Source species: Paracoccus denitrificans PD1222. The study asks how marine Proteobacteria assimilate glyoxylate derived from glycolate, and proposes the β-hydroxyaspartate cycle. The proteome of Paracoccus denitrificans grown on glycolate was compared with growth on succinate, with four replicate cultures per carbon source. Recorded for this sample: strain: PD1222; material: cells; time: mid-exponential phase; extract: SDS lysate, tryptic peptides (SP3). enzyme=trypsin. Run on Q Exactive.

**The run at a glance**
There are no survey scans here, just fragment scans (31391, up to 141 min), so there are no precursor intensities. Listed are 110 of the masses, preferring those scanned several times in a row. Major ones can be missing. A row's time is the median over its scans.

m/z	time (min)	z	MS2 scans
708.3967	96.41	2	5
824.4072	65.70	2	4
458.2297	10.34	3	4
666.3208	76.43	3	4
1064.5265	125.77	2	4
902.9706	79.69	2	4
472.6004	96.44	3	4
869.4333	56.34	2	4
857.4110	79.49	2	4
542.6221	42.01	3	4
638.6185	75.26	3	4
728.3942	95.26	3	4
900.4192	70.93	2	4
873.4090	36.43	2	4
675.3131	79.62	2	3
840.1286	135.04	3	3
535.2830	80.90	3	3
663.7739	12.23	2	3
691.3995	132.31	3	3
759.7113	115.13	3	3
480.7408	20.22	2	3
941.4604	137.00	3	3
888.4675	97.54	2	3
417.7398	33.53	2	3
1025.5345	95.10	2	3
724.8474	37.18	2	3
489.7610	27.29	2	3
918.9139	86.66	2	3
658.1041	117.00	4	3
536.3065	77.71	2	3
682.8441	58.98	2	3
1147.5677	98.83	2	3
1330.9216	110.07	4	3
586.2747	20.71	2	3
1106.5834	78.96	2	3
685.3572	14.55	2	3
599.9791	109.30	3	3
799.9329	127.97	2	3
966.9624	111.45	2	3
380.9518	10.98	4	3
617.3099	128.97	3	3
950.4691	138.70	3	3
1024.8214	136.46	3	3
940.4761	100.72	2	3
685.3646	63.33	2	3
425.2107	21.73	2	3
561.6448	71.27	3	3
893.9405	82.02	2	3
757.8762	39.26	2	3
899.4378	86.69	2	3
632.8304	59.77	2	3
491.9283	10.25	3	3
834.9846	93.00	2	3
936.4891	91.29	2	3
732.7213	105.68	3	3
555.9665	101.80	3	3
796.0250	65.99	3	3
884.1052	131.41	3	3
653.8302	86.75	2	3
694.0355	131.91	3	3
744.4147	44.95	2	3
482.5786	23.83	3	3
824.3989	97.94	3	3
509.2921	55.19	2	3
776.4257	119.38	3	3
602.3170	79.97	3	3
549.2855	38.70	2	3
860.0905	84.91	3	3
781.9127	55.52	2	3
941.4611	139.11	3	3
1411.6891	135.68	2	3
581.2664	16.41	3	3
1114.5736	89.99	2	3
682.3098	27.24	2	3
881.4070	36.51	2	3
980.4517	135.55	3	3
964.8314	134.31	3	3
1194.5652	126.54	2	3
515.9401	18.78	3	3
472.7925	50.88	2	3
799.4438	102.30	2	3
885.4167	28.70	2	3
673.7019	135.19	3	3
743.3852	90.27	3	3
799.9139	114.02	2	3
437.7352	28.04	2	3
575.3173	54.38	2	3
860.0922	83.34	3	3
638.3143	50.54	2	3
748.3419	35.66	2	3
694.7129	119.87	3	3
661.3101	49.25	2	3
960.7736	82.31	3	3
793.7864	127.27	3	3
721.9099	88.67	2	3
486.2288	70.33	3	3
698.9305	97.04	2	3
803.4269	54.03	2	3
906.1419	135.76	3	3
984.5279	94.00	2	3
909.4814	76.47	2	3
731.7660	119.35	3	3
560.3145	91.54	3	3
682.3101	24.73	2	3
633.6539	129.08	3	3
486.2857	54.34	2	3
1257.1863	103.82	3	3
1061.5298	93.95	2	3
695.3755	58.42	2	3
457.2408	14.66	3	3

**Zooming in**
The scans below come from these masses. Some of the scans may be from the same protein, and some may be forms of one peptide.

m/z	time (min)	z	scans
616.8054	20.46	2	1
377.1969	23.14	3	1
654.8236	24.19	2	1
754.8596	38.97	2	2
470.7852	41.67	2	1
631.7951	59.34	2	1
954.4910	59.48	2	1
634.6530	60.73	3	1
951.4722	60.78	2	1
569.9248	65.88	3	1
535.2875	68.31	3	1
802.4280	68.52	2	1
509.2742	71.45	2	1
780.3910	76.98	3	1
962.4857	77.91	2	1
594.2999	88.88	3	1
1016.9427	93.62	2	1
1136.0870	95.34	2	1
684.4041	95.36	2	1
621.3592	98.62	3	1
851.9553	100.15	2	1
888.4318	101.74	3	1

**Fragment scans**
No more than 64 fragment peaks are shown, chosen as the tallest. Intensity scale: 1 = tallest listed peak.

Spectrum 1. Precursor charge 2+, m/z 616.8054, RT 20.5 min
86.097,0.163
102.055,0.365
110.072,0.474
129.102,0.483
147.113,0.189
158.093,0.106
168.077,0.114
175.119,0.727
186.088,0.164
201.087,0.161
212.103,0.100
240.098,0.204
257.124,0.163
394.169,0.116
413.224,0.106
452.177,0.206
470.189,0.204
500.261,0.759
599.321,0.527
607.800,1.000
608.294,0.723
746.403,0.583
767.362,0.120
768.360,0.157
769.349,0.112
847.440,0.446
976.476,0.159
What it could be:
- QGAETFVSTHR [99%]
From: Glycosyl transferase, family 25 (Pden_2757, A1B5P7)
Peak annotations: 607.800 = prec-H2O++, 500.261 = y(4), 175.119 = y(1), 608.294 = prec-NH3++, 746.403 = y(6), 599.321 = y(5), 110.072 = imm. H, 847.440 = y(7), 102.055 = imm. E, 470.189 = b(5)-NH3, 240.098 = b(3)-NH3, 186.088 = b(2), 257.124 = b(3), 201.087 = internal AE, 976.476 = y(8), 168.077 = b(2)-H2O, 158.093 = a(2), 413.224 = y(3)

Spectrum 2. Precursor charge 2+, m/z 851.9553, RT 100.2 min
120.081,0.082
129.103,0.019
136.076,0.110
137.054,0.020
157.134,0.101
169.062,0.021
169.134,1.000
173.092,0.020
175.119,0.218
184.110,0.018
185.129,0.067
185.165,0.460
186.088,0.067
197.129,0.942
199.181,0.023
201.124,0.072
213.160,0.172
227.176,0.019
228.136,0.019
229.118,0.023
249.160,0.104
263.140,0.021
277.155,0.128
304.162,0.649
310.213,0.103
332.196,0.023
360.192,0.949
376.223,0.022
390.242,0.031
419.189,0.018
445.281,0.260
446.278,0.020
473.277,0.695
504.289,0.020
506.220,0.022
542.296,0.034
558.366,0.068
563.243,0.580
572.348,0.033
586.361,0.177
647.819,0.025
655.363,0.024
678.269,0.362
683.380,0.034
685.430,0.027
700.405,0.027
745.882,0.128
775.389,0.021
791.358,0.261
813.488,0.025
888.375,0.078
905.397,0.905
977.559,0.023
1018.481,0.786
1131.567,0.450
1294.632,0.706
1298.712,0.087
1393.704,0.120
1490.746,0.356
What it could be:
- LVPVYLINLDGSDER [99%]
From: Glycosyl transferase, family 25 (Pden_2757, A1B5P7)
Peak annotations: 169.134 = internal VP-CO, 360.192 = internal PVY, 197.129 = internal VP, 905.397 = y(8), 1018.481 = y(9), 1294.632 = y(11), 473.277 = internal PVYL, 304.162 = y(2), 563.243 = y(5), 185.165 = a(2), 1131.567 = y(10), 678.269 = y(6), 1490.746 = y(13), 791.358 = y(7), 175.119 = y(1), 586.361 = internal PVYLI, 213.160 = b(2), 277.155 = internal YL, 745.882 = y(13)++, 1393.704 = y(12), 136.076 = imm. Y, 249.160 = internal YL-CO, 310.213 = b(3), 888.375 = y(8)-NH3, 201.124 = internal LD-CO, 572.348 = b(5), 390.242 = internal YLI, 685.430 = b(6), 700.405 = internal PVYLIN, 647.819 = y(11)++, 229.118 = internal LD, 199.181 = internal LI-CO, 506.220 = y(4), 376.223 = internal VYL, 263.140 = internal VY, 228.136 = internal IN, 227.176 = internal LI, 419.189 = y(3)

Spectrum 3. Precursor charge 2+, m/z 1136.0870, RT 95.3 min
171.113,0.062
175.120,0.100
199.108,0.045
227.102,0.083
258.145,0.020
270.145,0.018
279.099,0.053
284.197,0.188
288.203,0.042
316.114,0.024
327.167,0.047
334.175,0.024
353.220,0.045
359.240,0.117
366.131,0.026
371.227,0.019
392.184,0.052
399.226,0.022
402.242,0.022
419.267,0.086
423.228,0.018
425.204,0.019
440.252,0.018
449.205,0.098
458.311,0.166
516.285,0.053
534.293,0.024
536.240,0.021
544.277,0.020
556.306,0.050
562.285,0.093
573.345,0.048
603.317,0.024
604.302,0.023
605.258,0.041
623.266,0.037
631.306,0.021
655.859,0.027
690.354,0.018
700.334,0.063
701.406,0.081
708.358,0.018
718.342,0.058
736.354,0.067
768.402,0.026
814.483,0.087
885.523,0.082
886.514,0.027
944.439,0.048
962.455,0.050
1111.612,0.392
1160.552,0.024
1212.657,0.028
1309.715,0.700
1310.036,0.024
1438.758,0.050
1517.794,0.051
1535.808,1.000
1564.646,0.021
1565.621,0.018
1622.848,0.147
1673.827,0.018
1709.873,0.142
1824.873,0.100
What it could be:
- LGLYDSSPEPTPEALQDVALR [90%]
From: Peptidase U62, modulator of DNA gyrase (Pden_2687, A1B5I0)
Peak annotations: 1535.808 = y(14), 1309.715 = y(12), 1111.612 = y(10), 284.197 = b(3), 458.311 = y(4), 1622.848 = y(15), 1709.873 = y(16), 359.240 = y(3), 175.120 = y(1), 449.205 = internal GLYD, 562.285 = b(5), 814.483 = y(7), 227.102 = internal PE, 885.523 = y(8), 701.406 = y(6), 736.354 = b(7), 171.113 = b(2), 718.342 = b(7)-H2O, 279.099 = internal YD, 392.184 = internal LYD, 1517.794 = y(14)-H2O, 962.455 = b(9), 556.306 = y(10)++, 1438.758 = y(13), 573.345 = y(5), 944.439 = b(9)-H2O, 199.108 = internal PT, 288.203 = y(2), 1212.657 = y(11), 366.131 = internal YDS, 768.402 = y(14)++, 334.175 = internal GLY, 534.293 = a(5), 1160.552 = b(11), 399.226 = internal DVAL, 631.306 = b(6)-H2O, 544.277 = b(5)-H2O, 425.204 = internal PEPT, 708.358 = a(7)

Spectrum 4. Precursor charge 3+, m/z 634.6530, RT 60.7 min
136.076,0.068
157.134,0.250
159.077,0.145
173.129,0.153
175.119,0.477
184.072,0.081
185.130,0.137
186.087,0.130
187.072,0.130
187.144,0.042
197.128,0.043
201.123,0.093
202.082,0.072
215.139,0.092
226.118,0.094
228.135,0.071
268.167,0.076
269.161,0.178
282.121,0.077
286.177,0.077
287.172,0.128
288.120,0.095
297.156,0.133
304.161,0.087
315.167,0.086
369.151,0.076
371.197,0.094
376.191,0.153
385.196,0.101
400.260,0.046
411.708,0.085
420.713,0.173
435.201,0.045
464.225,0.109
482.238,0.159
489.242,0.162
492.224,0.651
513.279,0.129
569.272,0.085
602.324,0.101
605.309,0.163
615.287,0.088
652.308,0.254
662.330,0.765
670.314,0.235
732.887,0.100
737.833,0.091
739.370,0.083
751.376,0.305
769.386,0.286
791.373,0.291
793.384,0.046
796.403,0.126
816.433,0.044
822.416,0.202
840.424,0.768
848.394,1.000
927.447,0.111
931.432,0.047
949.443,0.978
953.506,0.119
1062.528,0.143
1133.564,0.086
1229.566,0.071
What it could be:
- SGHSLSTVAITGEGLGMER [99%]
From: Peptidase U62, modulator of DNA gyrase (Pden_2687, A1B5I0)
Peak annotations: 848.394 = y(8), 949.443 = y(9), 840.424 = b(9), 662.330 = y(6), 492.224 = y(4), 175.119 = y(1), 751.376 = b(8)-H2O, 791.373 = y(7), 769.386 = b(8), 652.308 = b(7)-H2O, 157.134 = internal AI-CO, 670.314 = b(7), 822.416 = b(9)-H2O, 420.713 = b(9)++, 605.309 = y(5), 482.238 = b(5), 173.129 = internal SL-CO, 376.191 = b(8)-H2O++, 159.077 = internal TG, 1062.528 = y(10), 185.130 = internal AI, 187.072 = internal GE, 953.506 = b(10), 464.225 = b(5)-H2O, 385.196 = b(8)++, 288.120 = internal TGE, 201.123 = internal SL, 215.139 = internal IT, 304.161 = y(2), 1133.564 = y(11), 411.708 = b(9)-H2O++, 569.272 = b(6), 282.121 = b(3), 286.177 = internal AIT, 268.167 = internal AIT-H2O, 369.151 = b(4), 228.135 = internal GLG, 931.432 = y(9)-H2O, 435.201 = y(3), 197.128 = internal IT-H2O, 187.144 = internal IT-CO

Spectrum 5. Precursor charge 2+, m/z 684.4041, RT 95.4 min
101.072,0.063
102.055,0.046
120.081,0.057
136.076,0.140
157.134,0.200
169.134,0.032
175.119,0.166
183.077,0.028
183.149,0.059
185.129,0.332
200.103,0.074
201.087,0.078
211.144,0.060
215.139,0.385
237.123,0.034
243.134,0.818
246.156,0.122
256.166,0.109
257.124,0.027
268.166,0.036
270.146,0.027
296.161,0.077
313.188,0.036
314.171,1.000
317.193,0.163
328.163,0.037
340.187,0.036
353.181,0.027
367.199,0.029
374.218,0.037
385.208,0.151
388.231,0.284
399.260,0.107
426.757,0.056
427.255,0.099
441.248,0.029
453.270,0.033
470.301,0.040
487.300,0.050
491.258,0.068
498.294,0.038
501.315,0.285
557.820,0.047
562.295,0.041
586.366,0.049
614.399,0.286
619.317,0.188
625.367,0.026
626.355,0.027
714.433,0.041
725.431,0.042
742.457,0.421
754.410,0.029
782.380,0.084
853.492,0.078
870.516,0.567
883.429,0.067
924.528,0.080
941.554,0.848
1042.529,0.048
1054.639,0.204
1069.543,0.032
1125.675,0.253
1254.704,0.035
What it could be:
- LEALAQQLLAAAR [99%]
From: Peptidase U62, modulator of DNA gyrase (Pden_2687, A1B5I0)
Peak annotations: 314.171 = b(3), 941.554 = y(9), 243.134 = b(2), 870.516 = y(8), 742.457 = y(7), 215.139 = a(2), 614.399 = y(6), 501.315 = y(5), 388.231 = y(4), 1125.675 = y(11), 1054.639 = y(10), 175.119 = y(1), 317.193 = y(3), 385.208 = internal EALA, 246.156 = y(2), 399.260 = a(4), 427.255 = b(4), 924.528 = y(9)-NH3, 201.087 = internal EA, 853.492 = y(8)-NH3, 296.161 = b(3)-H2O, 200.103 = internal AQ, 101.072 = imm. Q, 102.055 = imm. E, 725.431 = y(7)-NH3, 470.301 = a(5), 498.294 = b(5), 328.163 = internal AQQ, 313.188 = internal LAQ, 441.248 = internal LAQQ, 754.410 = b(7), 183.077 = internal EA-H2O, 626.355 = b(6), 257.124 = internal QQ
Further peaks fit a co-eluting peptide: ALAPLGPDFVSVTYGAGGTTR (3+, m/z 684.03): 185.129 = b(2), 256.166 = b(3), 491.258 = y(5), 562.295 = y(6), 619.317 = y(7), 782.380 = y(8), 883.429 = y(9)

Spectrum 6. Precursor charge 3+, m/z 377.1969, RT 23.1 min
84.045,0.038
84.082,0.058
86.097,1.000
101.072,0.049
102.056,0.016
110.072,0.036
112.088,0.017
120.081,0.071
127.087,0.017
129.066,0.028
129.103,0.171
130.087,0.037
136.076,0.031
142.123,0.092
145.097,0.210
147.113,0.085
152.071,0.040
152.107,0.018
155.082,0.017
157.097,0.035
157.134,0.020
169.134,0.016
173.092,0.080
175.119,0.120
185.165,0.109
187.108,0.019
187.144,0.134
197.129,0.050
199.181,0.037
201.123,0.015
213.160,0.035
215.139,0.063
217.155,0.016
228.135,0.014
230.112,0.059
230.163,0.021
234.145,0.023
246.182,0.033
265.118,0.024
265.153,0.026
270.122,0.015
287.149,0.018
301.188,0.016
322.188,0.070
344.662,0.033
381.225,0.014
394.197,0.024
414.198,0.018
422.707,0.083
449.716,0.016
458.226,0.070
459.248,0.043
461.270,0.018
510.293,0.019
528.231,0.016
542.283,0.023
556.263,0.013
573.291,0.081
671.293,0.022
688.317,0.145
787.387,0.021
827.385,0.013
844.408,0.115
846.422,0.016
What it could be:
- ITAGVDNHFR [99%]
From: Glycosyl transferase, family 25 (Pden_2757, A1B5P7)
Peak annotations: 86.097 = imm. L/I, 145.097 = internal TA-CO, 129.103 = internal GV-CO, 688.317 = y(5), 187.144 = a(2), 175.119 = y(1), 844.408 = y(7), 422.707 = y(7)++, 573.291 = y(4), 173.092 = internal TA, 120.081 = imm. F, 322.188 = y(2), 458.226 = y(8)++, 215.139 = b(2), 230.112 = internal TAG, 197.129 = b(2)-H2O, 101.072 = internal AG-CO, 459.248 = y(3), 110.072 = imm. H, 157.097 = internal GV, 344.662 = y(5)++, 129.066 = internal AG, 394.197 = y(6)++, 671.293 = y(5)-NH3, 787.387 = y(6), 287.149 = y(4)++, 414.198 = y(7)-NH3++, 112.088 = imm. R-NH3, 155.082 = internal TA-H2O, 449.716 = y(8)-NH3++, 228.135 = internal AGV, 827.385 = y(7)-NH3, 556.263 = y(4)-NH3

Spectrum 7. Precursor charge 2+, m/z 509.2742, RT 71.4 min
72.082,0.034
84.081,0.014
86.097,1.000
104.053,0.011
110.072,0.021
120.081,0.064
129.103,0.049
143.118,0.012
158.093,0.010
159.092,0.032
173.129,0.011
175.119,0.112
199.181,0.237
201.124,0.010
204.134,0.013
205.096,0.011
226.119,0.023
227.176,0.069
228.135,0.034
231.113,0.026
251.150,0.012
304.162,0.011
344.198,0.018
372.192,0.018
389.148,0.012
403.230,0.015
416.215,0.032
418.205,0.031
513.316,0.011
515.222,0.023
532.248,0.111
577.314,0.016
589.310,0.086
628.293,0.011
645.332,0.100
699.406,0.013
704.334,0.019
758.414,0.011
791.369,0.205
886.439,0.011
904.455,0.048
What it could be:
- ILSDWLDR [99%]
From: Glycosyl transferase, family 25 (Pden_2757, A1B5P7)
Peak annotations: 86.097 = imm. L/I, 199.181 = a(2), 791.369 = y(6), 175.119 = y(1), 589.310 = y(4), 227.176 = b(2), 904.455 = y(7), 159.092 = imm. W, 704.334 = y(5), 403.230 = y(3), 389.148 = internal SDW, 173.129 = internal LS-CO, 886.439 = y(7)-H2O, 201.124 = internal LS, 158.093 = y(1)-NH3

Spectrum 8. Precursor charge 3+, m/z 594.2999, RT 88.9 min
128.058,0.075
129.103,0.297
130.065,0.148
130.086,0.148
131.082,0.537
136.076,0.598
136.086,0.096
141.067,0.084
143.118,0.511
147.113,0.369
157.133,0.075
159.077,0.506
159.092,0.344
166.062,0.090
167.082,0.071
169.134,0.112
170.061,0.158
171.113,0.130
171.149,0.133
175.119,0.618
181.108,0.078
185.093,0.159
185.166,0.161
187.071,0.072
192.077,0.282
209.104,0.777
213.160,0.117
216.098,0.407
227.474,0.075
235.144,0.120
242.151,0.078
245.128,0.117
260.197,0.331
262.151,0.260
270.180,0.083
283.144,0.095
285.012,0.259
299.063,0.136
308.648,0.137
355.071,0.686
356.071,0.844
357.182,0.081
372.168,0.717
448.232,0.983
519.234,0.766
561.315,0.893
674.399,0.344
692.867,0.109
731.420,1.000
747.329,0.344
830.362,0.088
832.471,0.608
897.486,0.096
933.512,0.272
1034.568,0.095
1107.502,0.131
What it could be:
- AHYFPMTTTGLIWSR [99%]
From: Glycosyl transferase, family 25 (Pden_2757, A1B5P7)
Peak annotations: 731.420 = y(6), 448.232 = y(3), 561.315 = y(4), 209.104 = b(2), 519.234 = b(4), 372.168 = b(3), 175.119 = y(1), 832.471 = y(7), 136.076 = imm. Y, 131.082 = internal TG-CO, 143.118 = internal GL-CO, 159.077 = internal TG, 674.399 = y(5), 159.092 = imm. W, 747.329 = b(6), 933.512 = y(8), 262.151 = y(2), 308.648 = b(5)++, 1107.502 = b(10), 171.113 = internal GL, 245.128 = y(2)-NH3, 1034.568 = y(9), 830.362 = b(7)-H2O, 141.067 = internal TG-H2O, 181.108 = a(2)

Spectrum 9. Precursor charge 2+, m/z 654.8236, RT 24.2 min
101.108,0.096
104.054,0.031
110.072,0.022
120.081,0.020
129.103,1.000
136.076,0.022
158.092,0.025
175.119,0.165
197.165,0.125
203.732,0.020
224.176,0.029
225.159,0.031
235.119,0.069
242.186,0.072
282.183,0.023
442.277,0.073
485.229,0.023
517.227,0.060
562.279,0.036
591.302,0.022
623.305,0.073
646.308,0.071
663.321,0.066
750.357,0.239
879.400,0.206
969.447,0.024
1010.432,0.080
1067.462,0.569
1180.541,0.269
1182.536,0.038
What it could be:
- KLGMESTANAMR [99%]
From: Peptidase U62, modulator of DNA gyrase (Pden_2687, A1B5I0)
Peak annotations: 1067.462 = y(10), 1180.541 = y(11), 750.357 = y(7), 879.400 = y(8), 175.119 = y(1), 101.108 = a(1), 1010.432 = y(9), 242.186 = b(2), 646.308 = prec-NH3++, 663.321 = y(6), 562.279 = y(5), 225.159 = b(2)-NH3, 104.054 = imm. M, 224.176 = b(2)-H2O, 158.092 = y(1)-NH3, 282.183 = b(3)-NH3

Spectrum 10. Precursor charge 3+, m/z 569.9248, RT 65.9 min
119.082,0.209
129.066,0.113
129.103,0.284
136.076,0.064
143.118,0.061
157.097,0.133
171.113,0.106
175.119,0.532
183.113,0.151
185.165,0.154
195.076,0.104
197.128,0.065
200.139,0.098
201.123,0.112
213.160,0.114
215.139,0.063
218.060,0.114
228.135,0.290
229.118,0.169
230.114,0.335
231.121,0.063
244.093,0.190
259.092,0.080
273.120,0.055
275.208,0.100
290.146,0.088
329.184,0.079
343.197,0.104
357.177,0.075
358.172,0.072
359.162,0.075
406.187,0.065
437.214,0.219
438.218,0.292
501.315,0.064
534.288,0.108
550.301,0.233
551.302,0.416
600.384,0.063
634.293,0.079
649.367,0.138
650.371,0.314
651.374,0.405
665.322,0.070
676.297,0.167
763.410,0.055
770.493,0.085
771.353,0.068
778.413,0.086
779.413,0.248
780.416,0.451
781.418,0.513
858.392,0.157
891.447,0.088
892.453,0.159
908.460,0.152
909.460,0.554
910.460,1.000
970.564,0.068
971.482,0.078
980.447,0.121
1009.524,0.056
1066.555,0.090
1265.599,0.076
What it could be:
- GGEIGC(+57.02)YLSHLDC(+57.02)AR [90%]
From: Glycosyl transferase, family 25 (Pden_2757, A1B5P7)
Peak annotations: 175.119 = y(1), 244.093 = b(3), 676.297 = y(11)++, 858.392 = y(7), 634.293 = y(5), 329.184 = a(4), 971.482 = y(8), 357.177 = b(4), 771.353 = y(6), 406.187 = y(3), 136.076 = imm. Y
Further peaks fit a co-eluting peptide: VAAEGLVGVAVR (2+, m/z 570.84): 171.113 = b(2), 501.315 = y(5), 600.384 = y(6), 770.493 = y(8), 970.564 = y(10)

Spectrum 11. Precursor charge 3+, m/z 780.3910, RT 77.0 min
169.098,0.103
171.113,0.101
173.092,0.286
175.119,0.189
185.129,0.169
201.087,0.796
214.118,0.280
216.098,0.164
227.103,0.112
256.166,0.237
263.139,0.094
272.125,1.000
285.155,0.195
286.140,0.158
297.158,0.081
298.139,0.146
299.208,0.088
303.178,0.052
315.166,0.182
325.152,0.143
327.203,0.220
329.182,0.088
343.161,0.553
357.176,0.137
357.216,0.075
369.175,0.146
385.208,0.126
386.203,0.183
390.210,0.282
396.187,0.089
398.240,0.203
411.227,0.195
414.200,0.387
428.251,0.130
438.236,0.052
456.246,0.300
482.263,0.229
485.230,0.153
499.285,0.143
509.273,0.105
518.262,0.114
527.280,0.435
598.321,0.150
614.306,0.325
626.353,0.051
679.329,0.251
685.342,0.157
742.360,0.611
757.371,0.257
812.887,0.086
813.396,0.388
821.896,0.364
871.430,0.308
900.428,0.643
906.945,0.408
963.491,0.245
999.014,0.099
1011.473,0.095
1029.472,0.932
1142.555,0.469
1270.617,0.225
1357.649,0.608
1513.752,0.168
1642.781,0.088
What it could be:
- AEAAALAVEGVSQIESAGASHSQR [99%]
From: Peptidase U62, modulator of DNA gyrase (Pden_2687, A1B5I0)
Peak annotations: 272.125 = b(3), 1029.472 = y(10), 201.087 = b(2), 900.428 = y(9), 742.360 = y(7), 1357.649 = y(13), 343.161 = b(4), 1142.555 = y(11), 527.280 = b(6), 906.945 = y(18)++, 813.396 = y(8), 414.200 = b(5), 821.896 = y(16)++, 614.306 = y(5), 871.430 = y(17)++, 173.092 = a(2), 390.210 = y(3), 214.118 = internal AAA, 757.371 = y(15)++, 679.329 = y(13)++, 963.491 = y(19)++, 256.166 = internal AAL, 1270.617 = y(12), 327.203 = internal AAAL, 175.119 = y(1), 386.203 = a(5), 315.166 = a(4), 185.129 = internal AL, 1513.752 = y(15), 216.098 = internal SQ, 286.140 = internal VEG, 685.342 = y(6), 598.321 = b(7), 325.152 = b(4)-H2O, 499.285 = a(6), 357.176 = internal AVEG, 428.251 = internal VSQI, 385.208 = internal VEGV, 509.273 = b(6)-H2O, 171.113 = internal AV, 999.014 = y(20)++, 1011.473 = y(10)-H2O, 396.187 = b(5)-H2O, 329.182 = internal SQI, 1642.781 = y(16), 812.887 = y(16)-H2O++, 303.178 = y(2)

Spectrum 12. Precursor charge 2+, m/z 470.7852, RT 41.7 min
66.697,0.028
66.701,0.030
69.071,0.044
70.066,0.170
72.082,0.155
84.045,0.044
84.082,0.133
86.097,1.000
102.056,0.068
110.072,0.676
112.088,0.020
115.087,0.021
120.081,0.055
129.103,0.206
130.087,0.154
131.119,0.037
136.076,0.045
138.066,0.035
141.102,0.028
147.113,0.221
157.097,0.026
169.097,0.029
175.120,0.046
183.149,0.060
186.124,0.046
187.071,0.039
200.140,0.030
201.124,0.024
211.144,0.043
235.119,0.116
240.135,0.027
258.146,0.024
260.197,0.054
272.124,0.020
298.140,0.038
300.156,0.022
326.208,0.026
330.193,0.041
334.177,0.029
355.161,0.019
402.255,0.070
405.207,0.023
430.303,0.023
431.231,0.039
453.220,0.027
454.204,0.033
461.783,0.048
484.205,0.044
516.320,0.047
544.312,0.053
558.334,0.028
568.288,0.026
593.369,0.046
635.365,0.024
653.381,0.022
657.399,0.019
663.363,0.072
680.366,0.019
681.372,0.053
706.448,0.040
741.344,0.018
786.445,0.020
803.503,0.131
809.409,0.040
What it could be:
- HPLYGLIK [99%]
From: Glycosyl transferase, family 25 (Pden_2757, A1B5P7)
Peak annotations: 86.097 = imm. L/I, 110.072 = imm. H, 147.113 = y(1), 129.103 = y(1)-H2O, 70.066 = imm. P, 130.087 = y(1)-NH3, 84.082 = imm. K-NH3, 803.503 = y(7), 235.119 = b(2), 663.363 = b(6)-H2O, 402.255 = y(7)++, 183.149 = internal PL-CO, 260.197 = y(2), 544.312 = internal PLYGL, 681.372 = b(6), 461.783 = prec-H2O++, 593.369 = y(5), 136.076 = imm. Y, 211.144 = internal PL, 330.193 = b(3)-H2O, 706.448 = y(6), 431.231 = internal PLYG, 334.177 = internal LYG, 568.288 = b(5), 430.303 = y(4), 653.381 = a(6), 657.399 = internal PLYGLI

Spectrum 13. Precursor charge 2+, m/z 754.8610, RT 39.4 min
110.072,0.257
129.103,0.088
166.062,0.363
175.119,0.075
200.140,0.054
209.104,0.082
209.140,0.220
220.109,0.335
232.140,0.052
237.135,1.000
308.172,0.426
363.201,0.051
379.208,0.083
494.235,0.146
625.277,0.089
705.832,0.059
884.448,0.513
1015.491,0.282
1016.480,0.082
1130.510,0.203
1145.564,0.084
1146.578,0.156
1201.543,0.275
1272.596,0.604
What it could be:
- VHAADMPSPEEIGR [99%]
From: Peptidase U62, modulator of DNA gyrase (Pden_2687, A1B5I0)
Peak annotations: 237.135 = b(2), 1272.596 = y(12), 884.448 = y(8), 308.172 = b(3), 1015.491 = y(9), 1201.543 = y(11), 110.072 = imm. H, 209.140 = a(2), 1130.510 = y(10), 494.235 = b(5), 625.277 = b(6), 379.208 = b(4), 209.104 = internal HA, 175.119 = y(1), 232.140 = y(2)

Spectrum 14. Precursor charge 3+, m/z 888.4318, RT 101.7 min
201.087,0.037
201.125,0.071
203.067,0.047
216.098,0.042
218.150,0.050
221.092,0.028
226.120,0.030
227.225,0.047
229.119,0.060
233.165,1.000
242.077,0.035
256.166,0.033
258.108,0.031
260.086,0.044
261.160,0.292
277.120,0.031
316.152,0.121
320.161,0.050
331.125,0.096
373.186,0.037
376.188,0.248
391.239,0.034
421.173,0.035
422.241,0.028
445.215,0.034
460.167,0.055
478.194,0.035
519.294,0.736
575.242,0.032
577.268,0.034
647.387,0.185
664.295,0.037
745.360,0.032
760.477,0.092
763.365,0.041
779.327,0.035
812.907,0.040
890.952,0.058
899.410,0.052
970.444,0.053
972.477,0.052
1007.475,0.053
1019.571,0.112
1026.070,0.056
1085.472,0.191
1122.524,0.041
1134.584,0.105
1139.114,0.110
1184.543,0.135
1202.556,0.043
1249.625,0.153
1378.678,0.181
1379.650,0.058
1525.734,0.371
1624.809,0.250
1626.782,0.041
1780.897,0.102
What it could be:
- FLDSGAEYGVVFEDDMQLKPGFAK [99%]
From: Glycosyl transferase, family 25 (Pden_2757, A1B5P7)
Peak annotations: 233.165 = a(2), 519.294 = y(5), 1525.734 = y(13), 261.160 = b(2), 1624.809 = y(14), 376.188 = b(3), 647.387 = y(6), 1378.678 = y(12), 1249.625 = y(11), 316.152 = internal LDS, 1019.571 = y(9), 1780.897 = y(16), 331.125 = internal DSGA, 760.477 = y(7), 201.125 = y(2)-NH3, 229.119 = internal LD, 890.952 = y(16)++, 972.477 = y(17)++, 218.150 = y(2), 320.161 = internal YGV, 203.067 = internal DS, 260.086 = internal DSG, 216.098 = internal SGA, 763.365 = y(13)++, 812.907 = y(14)++, 373.186 = internal PGFA, 201.087 = internal AE, 242.077 = internal DSG-H2O, 421.173 = internal GAEY, 256.166 = internal GVV, 258.108 = internal GAE, 277.120 = internal FE, 422.241 = y(4), 221.092 = internal YG

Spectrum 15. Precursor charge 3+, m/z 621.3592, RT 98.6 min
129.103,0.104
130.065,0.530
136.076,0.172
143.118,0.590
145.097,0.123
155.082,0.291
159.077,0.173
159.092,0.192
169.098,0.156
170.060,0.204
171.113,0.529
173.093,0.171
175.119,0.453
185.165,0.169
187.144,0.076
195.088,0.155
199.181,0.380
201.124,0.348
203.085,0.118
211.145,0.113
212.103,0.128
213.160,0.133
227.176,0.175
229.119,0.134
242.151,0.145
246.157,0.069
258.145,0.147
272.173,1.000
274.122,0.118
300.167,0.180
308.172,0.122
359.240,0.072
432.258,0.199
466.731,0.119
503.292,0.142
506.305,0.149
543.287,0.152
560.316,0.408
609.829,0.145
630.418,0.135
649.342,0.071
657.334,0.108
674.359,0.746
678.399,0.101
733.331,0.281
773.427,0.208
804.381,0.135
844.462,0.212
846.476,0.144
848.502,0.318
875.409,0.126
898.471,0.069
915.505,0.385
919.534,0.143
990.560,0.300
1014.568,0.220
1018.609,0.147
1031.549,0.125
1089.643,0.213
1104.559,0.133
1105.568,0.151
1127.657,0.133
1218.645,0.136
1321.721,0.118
What it could be:
- VASGLIGHLVAAVNGASVAR [99%]
From: Peptidase U62, modulator of DNA gyrase (Pden_2687, A1B5I0)
Peak annotations: 674.359 = y(7), 143.118 = a(2), 171.113 = b(2), 175.119 = y(1), 560.316 = y(6), 915.505 = y(10), 199.181 = internal LI-CO, 848.502 = b(9), 1014.568 = y(11), 1089.643 = b(12), 844.462 = y(9), 773.427 = y(8), 432.258 = y(4), 227.176 = internal LI, 159.077 = internal AS, 185.165 = internal LV-CO, 195.088 = internal GH, 543.287 = y(6)-NH3, 1018.609 = b(11), 258.145 = b(3), 242.151 = internal VAA, 846.476 = y(18)++, 503.292 = y(5), 213.160 = internal LV, 1127.657 = y(12), 308.172 = internal IGH, 1321.721 = y(14), 657.334 = y(7)-NH3, 246.157 = y(2), 898.471 = y(10)-NH3

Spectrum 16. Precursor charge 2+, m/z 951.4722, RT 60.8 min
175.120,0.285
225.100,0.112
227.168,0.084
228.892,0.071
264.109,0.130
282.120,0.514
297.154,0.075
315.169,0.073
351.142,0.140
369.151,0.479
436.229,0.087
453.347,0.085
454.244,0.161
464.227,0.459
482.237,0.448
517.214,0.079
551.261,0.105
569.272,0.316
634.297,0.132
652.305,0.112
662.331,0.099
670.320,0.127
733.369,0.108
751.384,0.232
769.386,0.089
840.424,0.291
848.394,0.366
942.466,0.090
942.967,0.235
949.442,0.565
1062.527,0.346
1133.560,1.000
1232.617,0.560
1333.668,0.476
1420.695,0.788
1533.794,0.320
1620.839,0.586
The same neutral mass as scan 4, in a different charge state and at about the same time. Shared peaks include that scan's b(8), b(9), y(1), y(6), y(8), y(9), y(10) and y(11).
What it could be:
- SGHSLSTVAITGEGLGMER [99%]
From: Peptidase U62, modulator of DNA gyrase (Pden_2687, A1B5I0)
Peak annotations: 1133.560 = y(11), 1420.695 = y(14), 1620.839 = y(16), 949.442 = y(9), 1232.617 = y(12), 282.120 = b(3), 369.151 = b(4), 1333.668 = y(13), 464.227 = b(5)-H2O, 482.237 = b(5), 848.394 = y(8), 1062.527 = y(10), 1533.794 = y(15), 569.272 = b(6), 840.424 = b(9), 175.120 = y(1), 942.967 = prec-NH3++, 751.384 = b(8)-H2O, 454.244 = a(5), 351.142 = b(4)-H2O, 264.109 = b(3)-H2O, 670.320 = b(7), 225.100 = internal HS, 652.305 = b(7)-H2O, 551.261 = b(6)-H2O, 662.331 = y(6), 942.466 = prec-H2O++, 769.386 = b(8)

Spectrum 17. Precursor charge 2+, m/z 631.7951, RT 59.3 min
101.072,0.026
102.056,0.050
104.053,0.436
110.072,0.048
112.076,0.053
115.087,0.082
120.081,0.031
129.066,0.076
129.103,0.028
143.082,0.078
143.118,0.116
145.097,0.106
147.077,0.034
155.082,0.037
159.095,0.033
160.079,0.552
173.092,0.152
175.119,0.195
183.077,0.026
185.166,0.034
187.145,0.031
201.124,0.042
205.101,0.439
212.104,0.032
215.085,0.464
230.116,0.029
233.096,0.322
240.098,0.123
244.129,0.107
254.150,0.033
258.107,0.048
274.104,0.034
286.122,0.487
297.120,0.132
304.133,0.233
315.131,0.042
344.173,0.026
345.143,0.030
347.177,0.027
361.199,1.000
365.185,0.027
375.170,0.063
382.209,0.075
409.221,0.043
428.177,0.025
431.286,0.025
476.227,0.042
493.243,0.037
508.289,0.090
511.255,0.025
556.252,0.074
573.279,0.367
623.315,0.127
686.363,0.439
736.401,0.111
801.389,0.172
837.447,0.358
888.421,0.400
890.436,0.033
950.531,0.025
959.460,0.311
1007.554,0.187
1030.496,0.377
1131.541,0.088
What it could be:
- MTAASDLPDWR [99%]
From: Peptidase U62, modulator of DNA gyrase (Pden_2687, A1B5I0)
Peak annotations: 361.199 = y(2), 286.122 = b(3)-H2O, 215.085 = b(2)-H2O, 686.363 = y(5), 205.101 = a(2), 104.053 = imm. M, 888.421 = y(7), 1030.496 = y(9), 573.279 = y(4), 233.096 = b(2), 959.460 = y(8), 304.133 = b(3), 175.119 = y(1), 801.389 = y(6), 173.092 = internal TA, 244.129 = internal TAA, 145.097 = internal TA-CO, 1131.541 = y(10), 115.087 = internal AA-CO, 143.082 = internal AA, 556.252 = y(4)-NH3, 375.170 = b(4), 476.227 = y(3), 155.082 = internal TA-H2O, 274.104 = internal ASD, 212.104 = internal AAS-H2O, 345.143 = internal AASD, 230.116 = internal AAS, 347.177 = a(4), 344.173 = y(2)-NH3

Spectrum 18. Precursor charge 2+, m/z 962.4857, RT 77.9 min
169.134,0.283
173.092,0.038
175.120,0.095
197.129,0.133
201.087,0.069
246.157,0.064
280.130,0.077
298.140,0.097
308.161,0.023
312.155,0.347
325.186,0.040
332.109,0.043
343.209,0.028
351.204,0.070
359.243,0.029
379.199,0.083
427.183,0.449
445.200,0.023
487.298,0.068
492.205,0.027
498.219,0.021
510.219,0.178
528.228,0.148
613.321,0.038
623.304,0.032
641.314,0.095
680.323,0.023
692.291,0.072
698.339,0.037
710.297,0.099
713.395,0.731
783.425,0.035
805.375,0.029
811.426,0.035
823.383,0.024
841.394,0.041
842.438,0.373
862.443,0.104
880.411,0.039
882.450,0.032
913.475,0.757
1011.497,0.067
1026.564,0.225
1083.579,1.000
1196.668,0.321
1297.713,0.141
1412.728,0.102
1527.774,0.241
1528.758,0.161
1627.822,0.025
What it could be:
- EAPVDDTLGLAEPEQLAR [99%]
From: Peptidase U62, modulator of DNA gyrase (Pden_2687, A1B5I0)
Peak annotations: 1083.579 = y(10), 913.475 = y(8), 713.395 = y(6), 427.183 = internal PVDD, 842.438 = y(7), 312.155 = internal PVD, 1196.668 = y(11), 169.134 = internal PV-CO, 1527.774 = y(14), 1026.564 = y(9), 528.228 = internal PVDDT, 1297.713 = y(12), 197.129 = internal PV, 862.443 = y(16)++, 1412.728 = y(13), 710.297 = b(7)-H2O, 298.140 = b(3), 641.314 = internal PVDDTL, 175.120 = y(1), 379.199 = b(4)-H2O, 280.130 = b(3)-H2O, 201.087 = b(2), 487.298 = y(4), 1011.497 = b(10), 246.157 = y(2), 332.109 = internal DDT, 841.394 = b(8), 880.411 = b(9)-H2O, 173.092 = a(2), 359.243 = y(3), 823.383 = b(8)-H2O

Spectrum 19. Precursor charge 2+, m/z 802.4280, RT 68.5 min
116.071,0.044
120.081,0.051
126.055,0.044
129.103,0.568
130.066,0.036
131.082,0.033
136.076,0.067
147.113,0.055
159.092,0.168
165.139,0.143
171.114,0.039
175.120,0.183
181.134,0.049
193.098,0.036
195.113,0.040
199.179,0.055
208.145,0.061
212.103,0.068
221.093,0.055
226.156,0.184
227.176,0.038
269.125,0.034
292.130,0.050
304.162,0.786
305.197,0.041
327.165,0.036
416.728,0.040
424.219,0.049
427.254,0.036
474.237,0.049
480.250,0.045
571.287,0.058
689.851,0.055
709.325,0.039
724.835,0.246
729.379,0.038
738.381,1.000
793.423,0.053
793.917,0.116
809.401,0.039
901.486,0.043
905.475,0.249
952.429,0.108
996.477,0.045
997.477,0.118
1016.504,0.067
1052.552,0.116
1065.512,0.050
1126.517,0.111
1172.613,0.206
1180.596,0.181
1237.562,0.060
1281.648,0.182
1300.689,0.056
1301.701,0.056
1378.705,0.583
What it could be:
- KPPTGAFPILYDER [99%]
From: Peptidase U62, modulator of DNA gyrase (Pden_2687, A1B5I0)
Peak annotations: 738.381 = y(13)++, 304.162 = y(2), 1378.705 = y(12), 905.475 = y(7), 226.156 = b(2), 175.120 = y(1), 1281.648 = y(11), 1180.596 = y(10), 1052.552 = y(8), 793.917 = prec-NH3++, 136.076 = imm. Y, 208.145 = b(2)-H2O, 571.287 = internal PPTGAF, 1301.701 = b(12) isotope, 1300.689 = b(12), 689.851 = y(12)++, 199.179 = internal IL-CO, 793.423 = prec-H2O++, 120.081 = imm. F, 424.219 = internal PPTGA, 474.237 = internal PTGAF, 305.197 = b(3)-H2O, 195.113 = internal PP, 227.176 = internal IL, 729.379 = y(13)-H2O++, 327.165 = internal PTGA

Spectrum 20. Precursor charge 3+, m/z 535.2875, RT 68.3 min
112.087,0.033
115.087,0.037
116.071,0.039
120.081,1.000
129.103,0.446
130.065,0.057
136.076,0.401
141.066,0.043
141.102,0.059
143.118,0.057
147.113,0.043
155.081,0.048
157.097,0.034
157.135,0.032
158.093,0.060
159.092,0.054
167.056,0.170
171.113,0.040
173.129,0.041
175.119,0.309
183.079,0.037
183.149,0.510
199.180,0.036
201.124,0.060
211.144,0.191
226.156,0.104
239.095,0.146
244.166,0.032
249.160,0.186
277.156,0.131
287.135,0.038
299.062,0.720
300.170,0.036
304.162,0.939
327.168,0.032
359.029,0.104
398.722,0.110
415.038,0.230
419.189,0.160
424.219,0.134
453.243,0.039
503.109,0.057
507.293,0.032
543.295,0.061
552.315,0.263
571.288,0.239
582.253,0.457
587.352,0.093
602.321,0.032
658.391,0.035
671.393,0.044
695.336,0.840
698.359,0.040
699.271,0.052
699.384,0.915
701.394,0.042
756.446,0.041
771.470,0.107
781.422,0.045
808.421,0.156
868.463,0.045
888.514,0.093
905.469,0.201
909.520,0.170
Same neutral mass as scan 19, at another charge and at about the same time. Recurring here: that scan's b(2), y(1), y(2) and y(7).
What it could be:
- KPPTGAFPILYDER [99%]
From: Peptidase U62, modulator of DNA gyrase (Pden_2687, A1B5I0)
Peak annotations: 120.081 = imm. F, 304.162 = y(2), 699.384 = b(7), 695.336 = y(5), 183.149 = internal PI-CO, 582.253 = y(4), 136.076 = imm. Y, 175.119 = y(1), 552.315 = b(6), 571.288 = internal PPTGAF, 905.469 = y(7), 211.144 = internal PI, 249.160 = internal LY-CO, 909.520 = b(9), 419.189 = y(3), 808.421 = y(6), 424.219 = internal PPTGA, 277.156 = internal LY, 398.722 = b(8)++, 226.156 = b(2), 158.093 = y(1)-NH3, 671.393 = a(7), 453.243 = y(7)++, 287.135 = y(2)-NH3, 112.087 = imm. R-NH3, 602.321 = internal PILYD, 327.168 = internal PTGA

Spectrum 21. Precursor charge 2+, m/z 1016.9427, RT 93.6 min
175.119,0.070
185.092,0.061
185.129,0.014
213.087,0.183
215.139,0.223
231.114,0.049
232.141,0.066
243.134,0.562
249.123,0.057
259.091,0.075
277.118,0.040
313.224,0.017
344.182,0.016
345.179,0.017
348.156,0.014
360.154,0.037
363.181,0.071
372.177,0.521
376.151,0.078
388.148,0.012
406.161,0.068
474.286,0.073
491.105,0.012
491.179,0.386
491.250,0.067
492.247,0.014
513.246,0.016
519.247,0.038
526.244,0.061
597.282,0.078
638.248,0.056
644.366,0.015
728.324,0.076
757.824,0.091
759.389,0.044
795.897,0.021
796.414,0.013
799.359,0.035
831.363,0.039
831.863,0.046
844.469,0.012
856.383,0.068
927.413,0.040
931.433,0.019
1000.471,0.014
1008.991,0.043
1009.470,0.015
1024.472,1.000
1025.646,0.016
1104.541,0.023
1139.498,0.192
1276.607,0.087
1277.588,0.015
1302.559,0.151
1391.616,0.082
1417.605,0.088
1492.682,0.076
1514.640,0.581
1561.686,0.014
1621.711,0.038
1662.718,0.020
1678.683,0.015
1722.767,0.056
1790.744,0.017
What it could be:
- IEEFPDYDPAGAMAYMGR [99%]
From: Glycosyl transferase, family 25 (Pden_2757, A1B5P7)
Peak annotations: 1024.472 = y(10), 1514.640 = y(14), 243.134 = b(2), 372.177 = b(3), 491.179 = internal PDYD, 215.139 = a(2), 1139.498 = y(11), 213.087 = internal PD, 1302.559 = y(12), 757.824 = y(14)++, 376.151 = internal PDY, 597.282 = y(5), 728.324 = y(6), 259.091 = internal EE, 363.181 = y(3), 175.119 = y(1), 856.383 = y(8), 406.161 = internal EEF, 491.250 = a(4), 232.141 = y(2), 185.092 = internal PD-CO, 526.244 = y(4), 249.123 = internal EF-CO, 831.863 = y(15)++ isotope, 927.413 = y(9), 277.118 = internal EF, 831.363 = y(15)++, 519.247 = b(4), 360.154 = internal FPD, 799.359 = y(7), 1790.744 = y(16), 344.182 = a(3), 388.148 = internal EEF-H2O

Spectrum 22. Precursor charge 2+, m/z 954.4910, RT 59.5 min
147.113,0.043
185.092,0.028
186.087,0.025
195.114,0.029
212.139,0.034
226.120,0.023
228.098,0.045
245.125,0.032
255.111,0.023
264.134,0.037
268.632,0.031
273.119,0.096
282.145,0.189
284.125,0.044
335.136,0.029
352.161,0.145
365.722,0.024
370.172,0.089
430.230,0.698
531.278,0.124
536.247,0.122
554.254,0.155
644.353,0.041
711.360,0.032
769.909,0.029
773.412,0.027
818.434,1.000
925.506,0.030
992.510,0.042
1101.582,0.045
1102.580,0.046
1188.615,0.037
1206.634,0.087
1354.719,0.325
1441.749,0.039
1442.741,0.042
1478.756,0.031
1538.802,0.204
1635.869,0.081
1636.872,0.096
What it could be:
- GAGSPPSPGVTNLELTPGEK [99%]
From: Peptidase U62, modulator of DNA gyrase (Pden_2687, A1B5I0)
Peak annotations: 818.434 = y(16)++, 430.230 = y(4), 1354.719 = y(13), 1538.802 = y(15), 282.145 = internal SPP, 554.254 = b(7), 352.161 = b(5)-H2O, 531.278 = y(5), 536.247 = b(7)-H2O, 273.119 = b(4), 1636.872 = y(16) isotope, 370.172 = b(5), 1635.869 = y(16), 1102.580 = y(10) isotope, 1101.582 = y(10), 284.125 = internal PGE, 147.113 = y(1), 1442.741 = y(14) isotope, 644.353 = y(6), 1441.749 = y(14), 264.134 = internal SPP-H2O, 245.125 = a(4), 1478.756 = b(16), 769.909 = y(15)++, 195.114 = internal PP, 185.092 = internal SP, 773.412 = y(7), 186.087 = b(3), 255.111 = b(4)-H2O

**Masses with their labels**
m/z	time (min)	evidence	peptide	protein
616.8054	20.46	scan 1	QGAETFVSTHR	Glycosyl transferase, family 25 (A1B5P7)
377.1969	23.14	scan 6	ITAGVDNHFR	Glycosyl transferase, family 25 (A1B5P7)
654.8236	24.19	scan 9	KLGMESTANAMR	Peptidase U62, modulator of DNA gyrase (A1B5I0)
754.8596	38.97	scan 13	VHAADMPSPEEIGR	Peptidase U62, modulator of DNA gyrase (A1B5I0)
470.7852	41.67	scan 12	HPLYGLIK	Glycosyl transferase, family 25 (A1B5P7)
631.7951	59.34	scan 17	MTAASDLPDWR	Peptidase U62, modulator of DNA gyrase (A1B5I0)
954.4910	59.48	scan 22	GAGSPPSPGVTNLELTPGEK	Peptidase U62, modulator of DNA gyrase (A1B5I0)
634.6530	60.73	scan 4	SGHSLSTVAITGEGLGMER	Peptidase U62, modulator of DNA gyrase (A1B5I0)
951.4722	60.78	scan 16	SGHSLSTVAITGEGLGMER	Peptidase U62, modulator of DNA gyrase (A1B5I0)
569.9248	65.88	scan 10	GGEIGC(+57.02)YLSHLDC(+57.02)AR	Glycosyl transferase, family 25 (A1B5P7)
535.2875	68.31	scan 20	KPPTGAFPILYDER	Peptidase U62, modulator of DNA gyrase (A1B5I0)
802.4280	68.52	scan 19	KPPTGAFPILYDER	Peptidase U62, modulator of DNA gyrase (A1B5I0)
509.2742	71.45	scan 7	ILSDWLDR	Glycosyl transferase, family 25 (A1B5P7)
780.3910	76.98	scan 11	AEAAALAVEGVSQIESAGASHSQR	Peptidase U62, modulator of DNA gyrase (A1B5I0)
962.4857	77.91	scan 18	EAPVDDTLGLAEPEQLAR	Peptidase U62, modulator of DNA gyrase (A1B5I0)
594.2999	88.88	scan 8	AHYFPMTTTGLIWSR	Glycosyl transferase, family 25 (A1B5P7)
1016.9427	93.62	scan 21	IEEFPDYDPAGAMAYMGR	Glycosyl transferase, family 25 (A1B5P7)
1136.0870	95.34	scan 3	LGLYDSSPEPTPEALQDVALR	Peptidase U62, modulator of DNA gyrase (A1B5I0)
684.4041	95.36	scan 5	LEALAQQLLAAAR	Peptidase U62, modulator of DNA gyrase (A1B5I0)
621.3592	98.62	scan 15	VASGLIGHLVAAVNGASVAR	Peptidase U62, modulator of DNA gyrase (A1B5I0)
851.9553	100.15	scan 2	LVPVYLINLDGSDER	Glycosyl transferase, family 25 (A1B5P7)
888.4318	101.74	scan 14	FLDSGAEYGVVFEDDMQLKPGFAK	Glycosyl transferase, family 25 (A1B5P7)

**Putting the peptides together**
- Scans 1, 2, 6, 7, 8, 10, 12, 14 and 21: 9 peptides of Glycosyl transferase, family 25 (Pden_2757, A1B5P7). These scans cover residues 10-24, 52-69, 73-87, 89-112, 116-123, 159-184, 186-195 and 234-241 of its 262 residues.
- Scans 3, 4, 5, 9, 11, 13, 15, 16, 17, 18, 19, 20 and 22: 11 peptides of Peptidase U62, modulator of DNA gyrase (Pden_2687, A1B5I0). These scans cover residues 7-19, 92-109, 116-160, 177-195, 203-216, 230-263, 328-359 and 423-433 of its 450 residues.